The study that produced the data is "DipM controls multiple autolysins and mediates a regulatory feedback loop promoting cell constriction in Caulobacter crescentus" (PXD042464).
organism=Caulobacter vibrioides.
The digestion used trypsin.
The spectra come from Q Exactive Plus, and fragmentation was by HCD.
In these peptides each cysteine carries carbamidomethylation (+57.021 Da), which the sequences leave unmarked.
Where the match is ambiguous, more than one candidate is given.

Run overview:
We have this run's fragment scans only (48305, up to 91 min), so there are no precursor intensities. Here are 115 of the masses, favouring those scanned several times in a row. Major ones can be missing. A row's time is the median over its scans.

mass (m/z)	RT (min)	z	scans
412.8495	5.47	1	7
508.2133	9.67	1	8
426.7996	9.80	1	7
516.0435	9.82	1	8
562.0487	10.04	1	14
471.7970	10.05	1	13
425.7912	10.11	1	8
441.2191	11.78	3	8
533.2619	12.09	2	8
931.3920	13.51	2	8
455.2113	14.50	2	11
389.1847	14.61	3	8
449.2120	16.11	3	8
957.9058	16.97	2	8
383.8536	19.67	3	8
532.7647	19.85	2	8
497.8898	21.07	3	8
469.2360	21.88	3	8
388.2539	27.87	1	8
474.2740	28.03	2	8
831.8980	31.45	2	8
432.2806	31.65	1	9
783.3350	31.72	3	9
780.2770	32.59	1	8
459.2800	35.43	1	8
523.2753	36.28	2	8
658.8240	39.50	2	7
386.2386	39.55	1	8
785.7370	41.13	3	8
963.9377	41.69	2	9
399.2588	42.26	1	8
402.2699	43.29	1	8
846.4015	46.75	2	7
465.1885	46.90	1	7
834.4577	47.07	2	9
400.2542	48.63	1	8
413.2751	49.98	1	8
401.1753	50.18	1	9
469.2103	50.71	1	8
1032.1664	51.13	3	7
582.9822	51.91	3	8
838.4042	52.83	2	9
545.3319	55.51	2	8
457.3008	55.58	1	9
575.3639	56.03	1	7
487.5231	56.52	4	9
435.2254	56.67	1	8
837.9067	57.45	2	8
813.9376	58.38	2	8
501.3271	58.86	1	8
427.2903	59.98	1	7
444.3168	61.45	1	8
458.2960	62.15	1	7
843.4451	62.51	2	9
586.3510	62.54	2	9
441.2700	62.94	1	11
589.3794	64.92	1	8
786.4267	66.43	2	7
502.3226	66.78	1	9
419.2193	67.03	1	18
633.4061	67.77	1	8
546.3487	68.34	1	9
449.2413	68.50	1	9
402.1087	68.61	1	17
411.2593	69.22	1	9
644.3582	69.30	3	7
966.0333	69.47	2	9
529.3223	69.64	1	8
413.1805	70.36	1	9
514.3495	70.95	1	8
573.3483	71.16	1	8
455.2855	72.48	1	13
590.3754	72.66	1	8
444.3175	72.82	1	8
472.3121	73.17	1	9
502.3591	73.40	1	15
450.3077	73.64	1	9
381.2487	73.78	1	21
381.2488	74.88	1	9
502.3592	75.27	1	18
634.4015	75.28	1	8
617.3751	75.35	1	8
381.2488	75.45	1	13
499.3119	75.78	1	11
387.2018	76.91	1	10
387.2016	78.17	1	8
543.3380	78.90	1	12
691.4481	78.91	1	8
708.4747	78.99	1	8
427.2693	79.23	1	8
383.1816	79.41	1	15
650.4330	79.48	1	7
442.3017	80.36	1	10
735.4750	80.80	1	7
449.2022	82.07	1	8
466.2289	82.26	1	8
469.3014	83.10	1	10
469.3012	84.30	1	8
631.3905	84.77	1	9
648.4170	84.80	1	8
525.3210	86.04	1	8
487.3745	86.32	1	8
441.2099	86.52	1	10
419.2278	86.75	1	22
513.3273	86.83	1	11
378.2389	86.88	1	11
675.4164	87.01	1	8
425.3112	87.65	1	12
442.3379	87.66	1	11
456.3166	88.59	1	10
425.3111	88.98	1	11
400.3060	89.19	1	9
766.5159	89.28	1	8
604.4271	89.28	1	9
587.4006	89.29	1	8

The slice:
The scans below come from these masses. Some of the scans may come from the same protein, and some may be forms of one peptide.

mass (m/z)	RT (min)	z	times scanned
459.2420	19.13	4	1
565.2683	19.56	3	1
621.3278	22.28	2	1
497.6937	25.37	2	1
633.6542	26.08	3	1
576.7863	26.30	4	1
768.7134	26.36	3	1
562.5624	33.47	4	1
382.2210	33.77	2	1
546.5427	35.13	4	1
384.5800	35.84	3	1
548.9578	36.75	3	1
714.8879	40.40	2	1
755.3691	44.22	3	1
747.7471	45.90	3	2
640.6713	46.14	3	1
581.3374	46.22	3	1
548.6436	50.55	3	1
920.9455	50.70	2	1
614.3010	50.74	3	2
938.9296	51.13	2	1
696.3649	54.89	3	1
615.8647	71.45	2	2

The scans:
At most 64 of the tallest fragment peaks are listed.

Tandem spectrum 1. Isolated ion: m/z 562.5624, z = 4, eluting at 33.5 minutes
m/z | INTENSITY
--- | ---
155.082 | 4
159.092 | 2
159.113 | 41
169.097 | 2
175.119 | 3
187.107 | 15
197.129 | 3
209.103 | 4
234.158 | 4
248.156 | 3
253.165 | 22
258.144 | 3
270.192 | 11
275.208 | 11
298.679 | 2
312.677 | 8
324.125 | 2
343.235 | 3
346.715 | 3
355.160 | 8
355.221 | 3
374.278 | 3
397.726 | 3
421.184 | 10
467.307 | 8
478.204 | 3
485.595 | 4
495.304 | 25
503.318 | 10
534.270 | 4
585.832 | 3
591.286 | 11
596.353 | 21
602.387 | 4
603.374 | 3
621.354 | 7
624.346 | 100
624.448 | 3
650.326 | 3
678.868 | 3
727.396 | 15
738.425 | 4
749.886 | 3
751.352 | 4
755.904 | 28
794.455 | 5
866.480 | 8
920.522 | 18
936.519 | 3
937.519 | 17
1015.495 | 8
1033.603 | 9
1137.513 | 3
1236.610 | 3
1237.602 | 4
Putative peptide: LRPGAEIGPDAHIGNFVEVKK
Chance of being right: 0.99
From: Bifunctional protein GlmU (glmU, B8GYT1)
Fragment assignments: 155.082 -> internal PG; 175.119 -> b_3-H2O²⁺; 209.103 -> internal AH; 248.156 -> b_5²⁺; 253.165 -> b_2-NH3; 270.192 -> b_2; 275.208 -> y_2; 312.677 -> b_6²⁺; 355.160 -> internal PGAE; 374.278 -> y_3; 397.726 -> b_8²⁺; 421.184 -> internal PDAH; 467.307 -> a_5; 495.304 -> b_5; 503.318 -> y_4; 534.270 -> internal PDAHI; 585.832 -> y_10²⁺; 591.286 -> internal PDAHIG; 596.353 -> a_6; 602.387 -> y_5; 621.354 -> y_11²⁺; 624.346 -> b_6; 678.868 -> y_12²⁺; 727.396 -> y_13²⁺; 749.886 -> b_15²⁺; 755.904 -> y_14²⁺; 794.455 -> b_8; 920.522 -> y_8; 1033.603 -> y_9

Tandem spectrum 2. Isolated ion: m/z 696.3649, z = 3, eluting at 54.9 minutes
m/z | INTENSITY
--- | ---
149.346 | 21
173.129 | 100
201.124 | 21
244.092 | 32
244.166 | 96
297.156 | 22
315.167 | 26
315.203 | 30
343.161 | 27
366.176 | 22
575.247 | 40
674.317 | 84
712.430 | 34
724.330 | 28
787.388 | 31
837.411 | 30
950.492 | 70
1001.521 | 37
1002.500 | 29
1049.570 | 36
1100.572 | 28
Putative peptide: TVPAGAYDVIVCEGAVAVAPK
Chance of being right: 0.90
From: Protein-L-isoaspartate O-methyltransferase (CCNA_01378, A0A0H3C774)
Fragment assignments: 173.129 -> a_2; 201.124 -> b_2; 244.166 -> y_2; 297.156 -> internal PAGA; 315.203 -> y_3; 575.247 -> internal PAGAYD; 712.430 -> y_8; 787.388 -> y_15-NH3²⁺; 1001.521 -> y_10; 1100.572 -> y_11
Probable second peptide in the scan: GGEVVLIDEFTGR, charge 2, m/z 696.36; its peaks: 244.092 -> b_3; 343.161 -> b_4; 724.330 -> y_6; 837.411 -> y_7; 950.492 -> y_8; 1049.570 -> y_9

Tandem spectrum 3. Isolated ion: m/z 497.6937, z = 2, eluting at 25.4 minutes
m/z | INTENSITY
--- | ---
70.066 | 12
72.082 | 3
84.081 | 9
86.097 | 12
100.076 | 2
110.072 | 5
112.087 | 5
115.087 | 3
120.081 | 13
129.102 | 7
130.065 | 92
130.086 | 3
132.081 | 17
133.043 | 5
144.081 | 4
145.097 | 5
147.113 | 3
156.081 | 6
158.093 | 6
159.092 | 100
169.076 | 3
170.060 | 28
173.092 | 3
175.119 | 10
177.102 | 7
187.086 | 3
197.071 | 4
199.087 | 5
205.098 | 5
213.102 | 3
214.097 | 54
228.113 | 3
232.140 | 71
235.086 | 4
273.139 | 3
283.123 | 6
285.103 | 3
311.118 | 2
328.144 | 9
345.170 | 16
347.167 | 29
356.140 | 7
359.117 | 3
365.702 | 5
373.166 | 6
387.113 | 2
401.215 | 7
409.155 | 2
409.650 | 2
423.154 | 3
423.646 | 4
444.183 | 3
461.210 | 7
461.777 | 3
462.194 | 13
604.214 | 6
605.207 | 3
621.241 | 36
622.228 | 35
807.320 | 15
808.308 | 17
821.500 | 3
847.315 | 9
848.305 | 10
Putative peptide: unassigned

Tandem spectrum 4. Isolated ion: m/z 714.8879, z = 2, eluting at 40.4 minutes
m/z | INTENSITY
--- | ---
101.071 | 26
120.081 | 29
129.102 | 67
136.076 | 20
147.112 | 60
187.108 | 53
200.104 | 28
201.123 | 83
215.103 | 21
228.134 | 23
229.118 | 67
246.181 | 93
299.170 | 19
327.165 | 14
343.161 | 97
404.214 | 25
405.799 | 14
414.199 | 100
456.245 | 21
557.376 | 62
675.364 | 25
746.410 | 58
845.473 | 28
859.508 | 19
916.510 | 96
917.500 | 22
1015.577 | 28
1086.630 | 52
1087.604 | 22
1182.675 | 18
Putative peptide: unknown

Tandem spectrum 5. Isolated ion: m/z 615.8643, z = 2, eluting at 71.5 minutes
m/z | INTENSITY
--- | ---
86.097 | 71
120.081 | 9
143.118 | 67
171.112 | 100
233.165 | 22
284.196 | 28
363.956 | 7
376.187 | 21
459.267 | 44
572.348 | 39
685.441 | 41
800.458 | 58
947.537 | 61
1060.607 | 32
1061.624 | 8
Putative peptide: AVLFDLLANVR
Chance of being right: 0.99
From: Bifunctional protein GlmU (glmU, B8GYT1)
Fragment assignments: 86.097 -> Imm-L/I; 120.081 -> Imm-F; 143.118 -> a_2; 171.112 -> b_2; 284.196 -> b_3; 376.187 -> internal LFD; 459.267 -> y_4; 572.348 -> y_5; 685.441 -> y_6; 800.458 -> y_7; 947.537 -> y_8; 1060.607 -> y_9

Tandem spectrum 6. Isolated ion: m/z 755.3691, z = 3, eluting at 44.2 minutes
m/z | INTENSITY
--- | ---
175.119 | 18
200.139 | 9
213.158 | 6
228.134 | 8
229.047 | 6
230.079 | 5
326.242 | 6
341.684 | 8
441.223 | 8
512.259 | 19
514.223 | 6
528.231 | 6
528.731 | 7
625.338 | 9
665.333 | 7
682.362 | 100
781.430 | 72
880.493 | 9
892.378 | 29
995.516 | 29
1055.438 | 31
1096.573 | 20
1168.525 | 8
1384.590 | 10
Putative peptide: NDNAKGEYYLTDVVGLAHER
Chance of being right: 0.99
From: Bifunctional protein GlmU (glmU, B8GYT1)
Fragment assignments: 175.119 -> y_1; 200.139 -> internal AK; 230.079 -> b_2; 341.684 -> y_6²⁺; 441.223 -> y_3; 512.259 -> y_4; 528.231 -> b_9²⁺; 528.731 -> b_9²⁺ M+1; 625.338 -> y_5; 665.333 -> y_6-NH3; 682.362 -> y_6; 781.430 -> y_7; 880.493 -> y_8; 892.378 -> b_8; 995.516 -> y_9; 1055.438 -> b_9; 1096.573 -> y_10; 1168.525 -> b_10; 1384.590 -> b_12

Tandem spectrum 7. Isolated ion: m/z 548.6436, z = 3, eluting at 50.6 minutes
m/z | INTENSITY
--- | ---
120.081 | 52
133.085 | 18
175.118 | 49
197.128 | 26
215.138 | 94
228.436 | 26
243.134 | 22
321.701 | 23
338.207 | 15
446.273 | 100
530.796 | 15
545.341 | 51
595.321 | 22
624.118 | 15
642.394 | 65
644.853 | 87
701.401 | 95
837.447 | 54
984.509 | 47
Putative peptide: ELLVERDFPVASLR
Chance of being right: 0.99
From: Aspartate-semialdehyde dehydrogenase (asd, A0A0H3CDS9)
Fragment assignments: 120.081 -> Imm-F; 175.118 -> y_1; 197.128 -> internal PV; 215.138 -> a_2; 243.134 -> b_2; 321.701 -> y_6²⁺; 338.207 -> b_3-H2O; 446.273 -> y_4; 530.796 -> y_9²⁺; 545.341 -> y_5; 595.321 -> y_10²⁺; 642.394 -> y_6; 644.853 -> y_11²⁺; 701.401 -> y_12²⁺; 837.447 -> b_7-H2O; 984.509 -> b_8-H2O

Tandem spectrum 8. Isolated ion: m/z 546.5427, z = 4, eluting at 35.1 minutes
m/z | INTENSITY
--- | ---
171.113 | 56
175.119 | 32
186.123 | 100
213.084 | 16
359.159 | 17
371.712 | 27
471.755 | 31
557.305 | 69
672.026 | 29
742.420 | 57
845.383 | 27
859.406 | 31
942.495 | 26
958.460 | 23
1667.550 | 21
Putative peptide: GIVVMRDDEIIAEGKGEPVR
Chance of being right: 0.90
From: Dihydroorotase (CCNA_00392, A0A0H3C5S1)
Fragment assignments: 171.113 -> b_2; 175.119 -> y_1; 186.123 -> y_3²⁺; 371.712 -> y_7²⁺; 471.755 -> y_9²⁺; 557.305 -> y_5; 742.420 -> y_7; 942.495 -> y_9

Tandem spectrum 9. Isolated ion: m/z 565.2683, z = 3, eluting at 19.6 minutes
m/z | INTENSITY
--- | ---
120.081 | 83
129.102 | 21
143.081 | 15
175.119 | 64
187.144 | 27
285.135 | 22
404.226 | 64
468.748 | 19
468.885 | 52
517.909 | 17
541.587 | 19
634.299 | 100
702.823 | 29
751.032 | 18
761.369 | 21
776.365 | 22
Putative peptide: AAFHSEDEYRLAER
Chance of being right: 0.90
From: Dihydroorotase (CCNA_00392, A0A0H3C5S1)
Fragment assignments: 120.081 -> Imm-F; 143.081 -> b_2; 175.119 -> y_1; 285.135 -> internal FH; 404.226 -> y_6²⁺; 468.748 -> y_7²⁺; 468.885 -> y_11³⁺; 517.909 -> y_12³⁺; 541.587 -> y_13³⁺; 634.299 -> y_10²⁺; 702.823 -> y_11²⁺; 776.365 -> y_12²⁺

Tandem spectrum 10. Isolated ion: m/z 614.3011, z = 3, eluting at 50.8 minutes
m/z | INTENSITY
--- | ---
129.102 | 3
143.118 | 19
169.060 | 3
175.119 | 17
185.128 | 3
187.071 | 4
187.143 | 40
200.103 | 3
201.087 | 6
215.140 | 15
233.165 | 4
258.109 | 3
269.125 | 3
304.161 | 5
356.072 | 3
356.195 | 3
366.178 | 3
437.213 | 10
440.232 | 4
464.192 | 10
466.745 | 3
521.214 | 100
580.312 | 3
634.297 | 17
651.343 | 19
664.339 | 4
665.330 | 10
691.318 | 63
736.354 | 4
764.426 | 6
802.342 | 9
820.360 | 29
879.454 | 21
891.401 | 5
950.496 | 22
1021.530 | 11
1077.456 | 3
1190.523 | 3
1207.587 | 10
Putative peptide: TLLDHAIDAAEGLGCER
Chance of being right: 0.99
From: Bifunctional protein GlmU (glmU, B8GYT1)
Fragment assignments: 175.119 -> y_1; 185.128 -> internal AI; 187.071 -> internal DA; 187.143 -> a_2; 201.087 -> internal AE; 215.140 -> b_2; 258.109 -> internal DAA; 304.161 -> y_2; 366.178 -> internal LDH; 437.213 -> internal LDHA; 440.232 -> b_8²⁺; 464.192 -> y_3; 466.745 -> b_9-H2O²⁺; 521.214 -> y_4; 580.312 -> b_5; 634.297 -> y_5; 651.343 -> b_6; 691.318 -> y_6; 764.426 -> b_7; 802.342 -> y_7-H2O; 820.360 -> y_7; 879.454 -> b_8; 891.401 -> y_8; 950.496 -> b_9; 1021.530 -> b_10; 1077.456 -> y_10; 1207.587 -> b_12

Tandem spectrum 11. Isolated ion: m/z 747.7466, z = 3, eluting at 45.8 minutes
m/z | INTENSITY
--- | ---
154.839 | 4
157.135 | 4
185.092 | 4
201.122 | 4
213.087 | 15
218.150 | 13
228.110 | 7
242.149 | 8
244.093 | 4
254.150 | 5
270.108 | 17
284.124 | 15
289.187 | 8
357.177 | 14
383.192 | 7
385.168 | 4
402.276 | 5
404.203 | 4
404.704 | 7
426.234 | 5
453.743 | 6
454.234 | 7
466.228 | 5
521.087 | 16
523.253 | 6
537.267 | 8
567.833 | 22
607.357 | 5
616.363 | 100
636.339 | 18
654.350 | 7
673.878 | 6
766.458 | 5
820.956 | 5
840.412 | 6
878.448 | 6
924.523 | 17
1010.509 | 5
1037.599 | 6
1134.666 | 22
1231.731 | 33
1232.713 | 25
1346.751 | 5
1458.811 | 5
Putative peptide: LGPDATVIQDPPLGTGHAVLAAK
Chance of being right: 0.99
From: Bifunctional protein GlmU (glmU, B8GYT1)
Fragment assignments: 185.092 -> internal PD-CO; 201.122 -> y_2-NH3; 213.087 -> internal PD; 218.150 -> y_2; 242.149 -> internal IQ; 244.093 -> internal QD; 270.108 -> internal GPD; 284.124 -> internal PDA; 289.187 -> y_3; 357.177 -> internal IQD; 383.192 -> b_4; 402.276 -> y_4; 426.234 -> a_5; 454.234 -> b_5; 537.267 -> b_6-H2O; 567.833 -> y_12²⁺; 607.357 -> y_13-H2O²⁺; 616.363 -> y_13²⁺; 636.339 -> b_7-H2O; 654.350 -> b_7; 673.878 -> y_14²⁺; 766.458 -> y_8; 878.448 -> b_9-NH3; 924.523 -> y_10; 1010.509 -> b_10; 1037.599 -> y_11; 1134.666 -> y_12; 1231.731 -> y_13; 1346.751 -> y_14

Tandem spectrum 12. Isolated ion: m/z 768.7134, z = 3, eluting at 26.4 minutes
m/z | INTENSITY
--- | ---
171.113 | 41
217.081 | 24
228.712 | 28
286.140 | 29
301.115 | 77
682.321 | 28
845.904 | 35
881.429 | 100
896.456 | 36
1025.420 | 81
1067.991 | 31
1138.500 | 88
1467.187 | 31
Putative peptide: GIDTGVADVIGSDHAPHTREEK
Chance of being right: 0.90
From: Dihydroorotase (CCNA_00392, A0A0H3C5S1)
Fragment assignments: 171.113 -> b_2; 217.081 -> internal DT; 286.140 -> b_3; 682.321 -> y_12²⁺; 845.904 -> y_15²⁺; 881.429 -> y_16²⁺; 896.456 -> y_7

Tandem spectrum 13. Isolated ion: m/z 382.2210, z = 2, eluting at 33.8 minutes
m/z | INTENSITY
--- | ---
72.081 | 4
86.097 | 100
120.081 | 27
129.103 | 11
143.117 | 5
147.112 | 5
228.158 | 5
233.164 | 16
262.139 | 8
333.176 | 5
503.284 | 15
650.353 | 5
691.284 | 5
Putative peptide: IFGLADK
Chance of being right: 0.99
From: Dihydroorotase (CCNA_00392, A0A0H3C5S1)
Fragment assignments: 86.097 -> Imm-L/I; 120.081 -> Imm-F; 129.103 -> y_1-H2O; 147.112 -> y_1; 233.164 -> a_2; 262.139 -> y_2; 333.176 -> y_3; 503.284 -> y_5; 650.353 -> y_6

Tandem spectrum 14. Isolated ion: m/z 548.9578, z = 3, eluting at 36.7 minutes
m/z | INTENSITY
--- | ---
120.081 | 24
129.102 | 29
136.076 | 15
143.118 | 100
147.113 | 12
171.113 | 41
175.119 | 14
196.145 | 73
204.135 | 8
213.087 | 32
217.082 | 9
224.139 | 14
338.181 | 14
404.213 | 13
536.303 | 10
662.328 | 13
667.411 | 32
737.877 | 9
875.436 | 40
Compared with scan 8, the neutral mass is about 538.29 Da lighter. The peaks in common include scan 8's b_2. Moved by the same mass: scan 8's y_7 to 204.135 (y_2 here), y_9 to 404.213 (y_4 here).
Putative peptide: GIVVMRDDEIIAEGK
Chance of being right: 0.90
From: Dihydroorotase (CCNA_00392, A0A0H3C5S1)
Fragment assignments: 129.102 -> y_1-H2O; 143.118 -> a_2; 147.113 -> y_1; 171.113 -> b_2; 204.135 -> y_2; 404.213 -> y_4; 737.877 -> y_13²⁺

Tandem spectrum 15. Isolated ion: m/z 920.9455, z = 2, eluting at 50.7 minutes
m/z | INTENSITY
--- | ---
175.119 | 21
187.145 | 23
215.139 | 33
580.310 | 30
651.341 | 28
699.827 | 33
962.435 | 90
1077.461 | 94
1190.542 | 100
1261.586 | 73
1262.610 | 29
The same neutral mass as scan 10, at another charge and at about the same time. Recurring here: that scan's b_2, b_5, b_6, y_1 and y_10.
Putative peptide: TLLDHAIDAAEGLGCER
Chance of being right: 0.90
From: Bifunctional protein GlmU (glmU, B8GYT1)
Fragment assignments: 175.119 -> y_1; 187.145 -> a_2; 215.139 -> b_2; 580.310 -> b_5; 651.341 -> b_6; 699.827 -> y_13²⁺; 962.435 -> y_9; 1077.461 -> y_10; 1190.542 -> y_11; 1261.586 -> y_12

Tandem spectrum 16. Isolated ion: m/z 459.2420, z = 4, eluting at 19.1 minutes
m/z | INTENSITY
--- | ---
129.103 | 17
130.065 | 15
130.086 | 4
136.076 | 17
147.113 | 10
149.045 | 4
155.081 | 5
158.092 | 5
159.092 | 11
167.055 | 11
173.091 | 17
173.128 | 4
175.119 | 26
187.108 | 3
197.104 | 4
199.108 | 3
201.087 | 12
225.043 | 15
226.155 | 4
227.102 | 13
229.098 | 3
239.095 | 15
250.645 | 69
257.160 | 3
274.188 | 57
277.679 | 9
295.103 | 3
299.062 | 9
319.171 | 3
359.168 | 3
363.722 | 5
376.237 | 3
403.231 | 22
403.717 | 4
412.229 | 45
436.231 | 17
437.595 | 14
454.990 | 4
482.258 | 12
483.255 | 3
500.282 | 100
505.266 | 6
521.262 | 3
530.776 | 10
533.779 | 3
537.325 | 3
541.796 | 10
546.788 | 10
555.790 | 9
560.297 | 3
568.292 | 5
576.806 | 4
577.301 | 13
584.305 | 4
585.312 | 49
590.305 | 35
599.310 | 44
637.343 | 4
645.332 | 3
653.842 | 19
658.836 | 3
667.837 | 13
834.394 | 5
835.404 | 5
Putative peptide: RGLARPGDWTSHPEVR
Chance of being right: 0.99
From: Dihydroorotase (CCNA_00392, A0A0H3C5S1)
Fragment assignments: 155.081 -> internal PG; 158.092 -> y_1-NH3; 159.092 -> Imm-W; 175.119 -> y_1; 197.104 -> b_2-NH3; 199.108 -> internal PE-CO; 227.102 -> internal PE; 250.645 -> y_4²⁺; 257.160 -> y_2-NH3; 274.188 -> y_2; 277.679 -> b_5²⁺; 319.171 -> y_5²⁺; 403.231 -> y_3; 403.717 -> b_8-NH3²⁺; 412.229 -> b_8²⁺; 454.990 -> parent-NH3⁴⁺; 483.255 -> y_4-NH3; 500.282 -> y_4; 505.266 -> b_9²⁺; 537.325 -> b_5-NH3; 546.788 -> b_10-H2O²⁺; 555.790 -> b_10²⁺; 590.305 -> b_11-H2O²⁺; 599.310 -> b_11²⁺; 637.343 -> y_5; 658.836 -> b_12-H2O²⁺; 667.837 -> b_12²⁺

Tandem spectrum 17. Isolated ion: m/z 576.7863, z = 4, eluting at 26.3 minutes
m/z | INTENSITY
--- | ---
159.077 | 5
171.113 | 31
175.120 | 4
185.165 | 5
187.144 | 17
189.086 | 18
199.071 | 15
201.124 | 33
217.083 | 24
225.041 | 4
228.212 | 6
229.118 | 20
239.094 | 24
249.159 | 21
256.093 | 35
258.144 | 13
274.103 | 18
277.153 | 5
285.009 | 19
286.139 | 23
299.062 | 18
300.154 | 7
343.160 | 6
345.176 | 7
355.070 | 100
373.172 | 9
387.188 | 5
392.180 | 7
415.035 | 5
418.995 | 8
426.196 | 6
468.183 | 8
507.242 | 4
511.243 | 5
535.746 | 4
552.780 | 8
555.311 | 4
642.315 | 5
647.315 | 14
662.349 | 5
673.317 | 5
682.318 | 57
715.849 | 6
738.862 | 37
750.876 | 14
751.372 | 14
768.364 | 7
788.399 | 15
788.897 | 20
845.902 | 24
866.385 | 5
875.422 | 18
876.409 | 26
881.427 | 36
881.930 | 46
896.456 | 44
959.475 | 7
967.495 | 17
Same neutral mass as scan 12, in a different charge state and at about the same time. Recurring here: scan 12's b_2, b_3, y_7, y_12²⁺, y_15²⁺ and y_16²⁺.
Putative peptide: GIDTGVADVIGSDHAPHTREEK
Chance of being right: 0.99
From: Dihydroorotase (CCNA_00392, A0A0H3C5S1)
Fragment assignments: 171.113 -> b_2; 256.093 -> internal DTG-H2O; 258.144 -> a_3; 274.103 -> internal DTG; 286.139 -> b_3; 343.160 -> internal GVAD; 373.172 -> internal DTGV; 387.188 -> b_4; 426.196 -> b_5-H2O; 552.780 -> y_9²⁺; 662.349 -> y_5; 673.317 -> y_12-H2O²⁺; 682.318 -> y_12²⁺; 738.862 -> y_13²⁺; 788.399 -> y_14²⁺; 788.897 -> y_14²⁺ M+1; 845.902 -> y_15²⁺; 881.427 -> y_16²⁺; 881.930 -> y_16²⁺ M+1; 896.456 -> y_7; 959.475 -> y_18²⁺; 967.495 -> y_8

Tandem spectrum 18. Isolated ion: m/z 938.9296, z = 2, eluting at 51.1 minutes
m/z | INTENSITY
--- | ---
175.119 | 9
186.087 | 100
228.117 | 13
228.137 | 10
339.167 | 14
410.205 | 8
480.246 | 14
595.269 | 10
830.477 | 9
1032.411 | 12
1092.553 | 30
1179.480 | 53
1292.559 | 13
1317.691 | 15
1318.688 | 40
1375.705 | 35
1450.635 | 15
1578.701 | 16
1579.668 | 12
Putative peptide: ANIGAGTIFCNYDGFEK
Chance of being right: 0.99
From: Bifunctional protein GlmU (glmU, B8GYT1)
Fragment assignments: 186.087 -> b_2; 228.137 -> internal NI; 339.167 -> b_4-NH3; 410.205 -> b_5-NH3; 480.246 -> y_4; 595.269 -> y_5; 1032.411 -> y_8; 1179.480 -> y_9; 1292.559 -> y_10; 1450.635 -> y_12; 1578.701 -> y_14

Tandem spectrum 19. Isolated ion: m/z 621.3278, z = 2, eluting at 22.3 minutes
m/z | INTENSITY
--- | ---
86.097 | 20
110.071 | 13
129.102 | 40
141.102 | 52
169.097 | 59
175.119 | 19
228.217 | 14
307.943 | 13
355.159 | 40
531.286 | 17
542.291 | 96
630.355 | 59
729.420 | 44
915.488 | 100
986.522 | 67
Putative peptide: SAPAGEVVEQVR
Chance of being right: 0.99
From: tRNA 2-methylthioadenosine synthase-like protein (CCNA_03798, A0A0H3CEE4)
Fragment assignments: 141.102 -> internal AP-CO; 169.097 -> internal AP; 175.119 -> y_1; 355.159 -> internal PAGE; 531.286 -> y_4; 542.291 -> y_10²⁺; 630.355 -> y_5; 729.420 -> y_6; 915.488 -> y_8; 986.522 -> y_9

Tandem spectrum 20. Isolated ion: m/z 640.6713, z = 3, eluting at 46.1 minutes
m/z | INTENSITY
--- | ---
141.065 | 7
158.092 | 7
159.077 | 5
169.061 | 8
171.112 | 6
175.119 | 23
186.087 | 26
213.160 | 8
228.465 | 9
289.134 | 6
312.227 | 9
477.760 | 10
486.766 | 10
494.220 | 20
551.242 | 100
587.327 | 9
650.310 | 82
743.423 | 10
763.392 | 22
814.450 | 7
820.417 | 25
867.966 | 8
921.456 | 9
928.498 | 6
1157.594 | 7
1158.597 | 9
Putative peptide: ANPPHVGVVGATGLVGGMMR
Chance of being right: 0.90
From: Aspartate-semialdehyde dehydrogenase (asd, A0A0H3CDS9)
Fragment assignments: 141.065 -> internal TG-H2O; 158.092 -> a_2; 159.077 -> internal TG; 169.061 -> b_2-NH3; 171.112 -> internal GL; 175.119 -> y_1; 186.087 -> b_2; 213.160 -> internal LV; 289.134 -> y_2-NH3; 494.220 -> y_4; 551.242 -> y_5; 587.327 -> internal PPHVGV; 650.310 -> y_6; 763.392 -> y_7; 820.417 -> y_8; 867.966 -> y_18²⁺; 921.456 -> y_9; 928.498 -> b_10; 1157.594 -> b_13; 1158.597 -> b_13 M+1

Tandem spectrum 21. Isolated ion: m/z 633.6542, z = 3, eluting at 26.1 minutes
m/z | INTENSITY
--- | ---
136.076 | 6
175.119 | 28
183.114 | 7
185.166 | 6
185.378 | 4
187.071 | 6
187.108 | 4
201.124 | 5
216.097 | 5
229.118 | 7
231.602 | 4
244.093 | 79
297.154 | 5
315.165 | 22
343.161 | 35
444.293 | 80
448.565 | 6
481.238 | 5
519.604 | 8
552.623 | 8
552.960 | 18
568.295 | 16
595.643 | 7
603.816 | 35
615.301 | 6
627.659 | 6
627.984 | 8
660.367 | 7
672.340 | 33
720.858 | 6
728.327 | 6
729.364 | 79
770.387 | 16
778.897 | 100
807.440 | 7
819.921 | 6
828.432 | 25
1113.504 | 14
Putative peptide: GGEVVNHAGRDFTDIGVR
Chance of being right: 0.99
From: Dihydroorotase (CCNA_00392, A0A0H3C5S1)
Fragment assignments: 175.119 -> y_1; 187.071 -> internal GE; 201.124 -> internal EV-CO; 216.097 -> a_3; 229.118 -> internal EV; 244.093 -> b_3; 315.165 -> a_4; 343.161 -> b_4; 444.293 -> y_4; 552.623 -> y_15³⁺; 568.295 -> y_10²⁺; 595.643 -> y_16³⁺; 603.816 -> y_11²⁺; 627.984 -> parent-NH3³⁺; 660.367 -> y_6; 672.340 -> y_12²⁺; 720.858 -> y_13-NH3²⁺; 728.327 -> b_14²⁺; 729.364 -> y_13²⁺; 770.387 -> y_14-NH3²⁺; 778.897 -> y_14²⁺; 807.440 -> y_7; 819.921 -> y_15-NH3²⁺; 828.432 -> y_15²⁺

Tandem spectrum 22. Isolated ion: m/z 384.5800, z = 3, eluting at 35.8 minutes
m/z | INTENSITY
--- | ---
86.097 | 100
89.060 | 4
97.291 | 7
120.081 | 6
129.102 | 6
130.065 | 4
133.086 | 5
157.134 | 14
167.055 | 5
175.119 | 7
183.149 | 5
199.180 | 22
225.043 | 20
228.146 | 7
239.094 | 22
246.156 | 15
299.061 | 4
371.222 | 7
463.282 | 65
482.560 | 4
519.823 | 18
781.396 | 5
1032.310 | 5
Putative peptide: IIALPLREAR
Chance of being right: 0.99
From: Nitrogen assimilation regulatory protein ntrX (ntrX, A0A0H3C963)
Fragment assignments: 86.097 -> Imm-L/I; 175.119 -> y_1; 199.180 -> a_2; 228.146 -> y_2-H2O; 246.156 -> y_2; 371.222 -> y_6²⁺; 463.282 -> y_8²⁺; 519.823 -> y_9²⁺

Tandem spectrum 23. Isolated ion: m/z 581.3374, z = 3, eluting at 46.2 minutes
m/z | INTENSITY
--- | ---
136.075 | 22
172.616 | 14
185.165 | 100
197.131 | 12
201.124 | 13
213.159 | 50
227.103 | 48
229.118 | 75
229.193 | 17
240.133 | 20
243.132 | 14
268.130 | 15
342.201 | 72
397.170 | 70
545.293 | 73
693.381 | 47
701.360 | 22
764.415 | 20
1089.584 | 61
Putative peptide: VLVELVPEVAPNHVAR
Chance of being right: 0.90
From: peptidylprolyl isomerase (CCNA_01654, A0A0H3C747)
Fragment assignments: 185.165 -> a_2; 201.124 -> internal VE-CO; 213.159 -> b_2; 227.103 -> internal PE; 229.118 -> internal VE; 243.132 -> internal EL; 342.201 -> internal LVE; 545.293 -> y_10²⁺; 693.381 -> y_6; 764.415 -> y_7; 1089.584 -> y_10

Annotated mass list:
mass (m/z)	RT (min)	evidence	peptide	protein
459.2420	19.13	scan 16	RGLARPGDWTSHPEVR	Dihydroorotase (A0A0H3C5S1)
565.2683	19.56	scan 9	AAFHSEDEYRLAER	Dihydroorotase (A0A0H3C5S1)
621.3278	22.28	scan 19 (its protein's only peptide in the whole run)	SAPAGEVVEQVR	tRNA 2-methylthioadenosine synthase-like protein (A0A0H3CEE4) (rests on one peptide)
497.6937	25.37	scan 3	unknown	-
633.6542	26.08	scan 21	GGEVVNHAGRDFTDIGVR	Dihydroorotase (A0A0H3C5S1)
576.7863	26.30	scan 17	GIDTGVADVIGSDHAPHTREEK	Dihydroorotase (A0A0H3C5S1)
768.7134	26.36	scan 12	GIDTGVADVIGSDHAPHTREEK	Dihydroorotase (A0A0H3C5S1)
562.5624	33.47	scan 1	LRPGAEIGPDAHIGNFVEVKK	glmU
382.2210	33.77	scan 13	IFGLADK	Dihydroorotase (A0A0H3C5S1)
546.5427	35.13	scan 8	GIVVMRDDEIIAEGKGEPVR	Dihydroorotase (A0A0H3C5S1)
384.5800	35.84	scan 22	IIALPLREAR	ntrX
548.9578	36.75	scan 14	GIVVMRDDEIIAEGK	Dihydroorotase (A0A0H3C5S1)
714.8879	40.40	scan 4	unknown	-
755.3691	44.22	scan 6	NDNAKGEYYLTDVVGLAHER	glmU
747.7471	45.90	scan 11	LGPDATVIQDPPLGTGHAVLAAK	glmU
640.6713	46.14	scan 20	ANPPHVGVVGATGLVGGMMR	asd
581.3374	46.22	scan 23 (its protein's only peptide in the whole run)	VLVELVPEVAPNHVAR	peptidylprolyl isomerase (A0A0H3C747) (rests on one peptide)
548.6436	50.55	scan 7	ELLVERDFPVASLR	asd
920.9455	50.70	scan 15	TLLDHAIDAAEGLGCER	glmU
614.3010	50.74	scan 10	TLLDHAIDAAEGLGCER	glmU
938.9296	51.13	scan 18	ANIGAGTIFCNYDGFEK	glmU
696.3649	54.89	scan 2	TVPAGAYDVIVCEGAVAVAPK	Protein-L-isoaspartate O-methyltransferase (A0A0H3C774)
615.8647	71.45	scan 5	AVLFDLLANVR	glmU

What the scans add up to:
- Scans 1, 5, 6, 10, 11, 15 and 18: 6 peptides of Bifunctional protein GlmU (glmU, B8GYT1). These scans cover residues 40-56, 76-98, 189-219, 325-345 and 369-385 of its 462 residues.
- Scans 7 and 20: 2 peptides of Aspartate-semialdehyde dehydrogenase (asd, A0A0H3CDS9). These scans cover residues 8-41 of its 348 residues.
- Scans 8, 9, 12, 13, 14, 16, 17 and 21: 7 peptides of Dihydroorotase (CCNA_00392, A0A0H3C5S1). These scans cover residues 11-28, 178-207, 293-314, 360-366 and 418-437 of its 444 residues.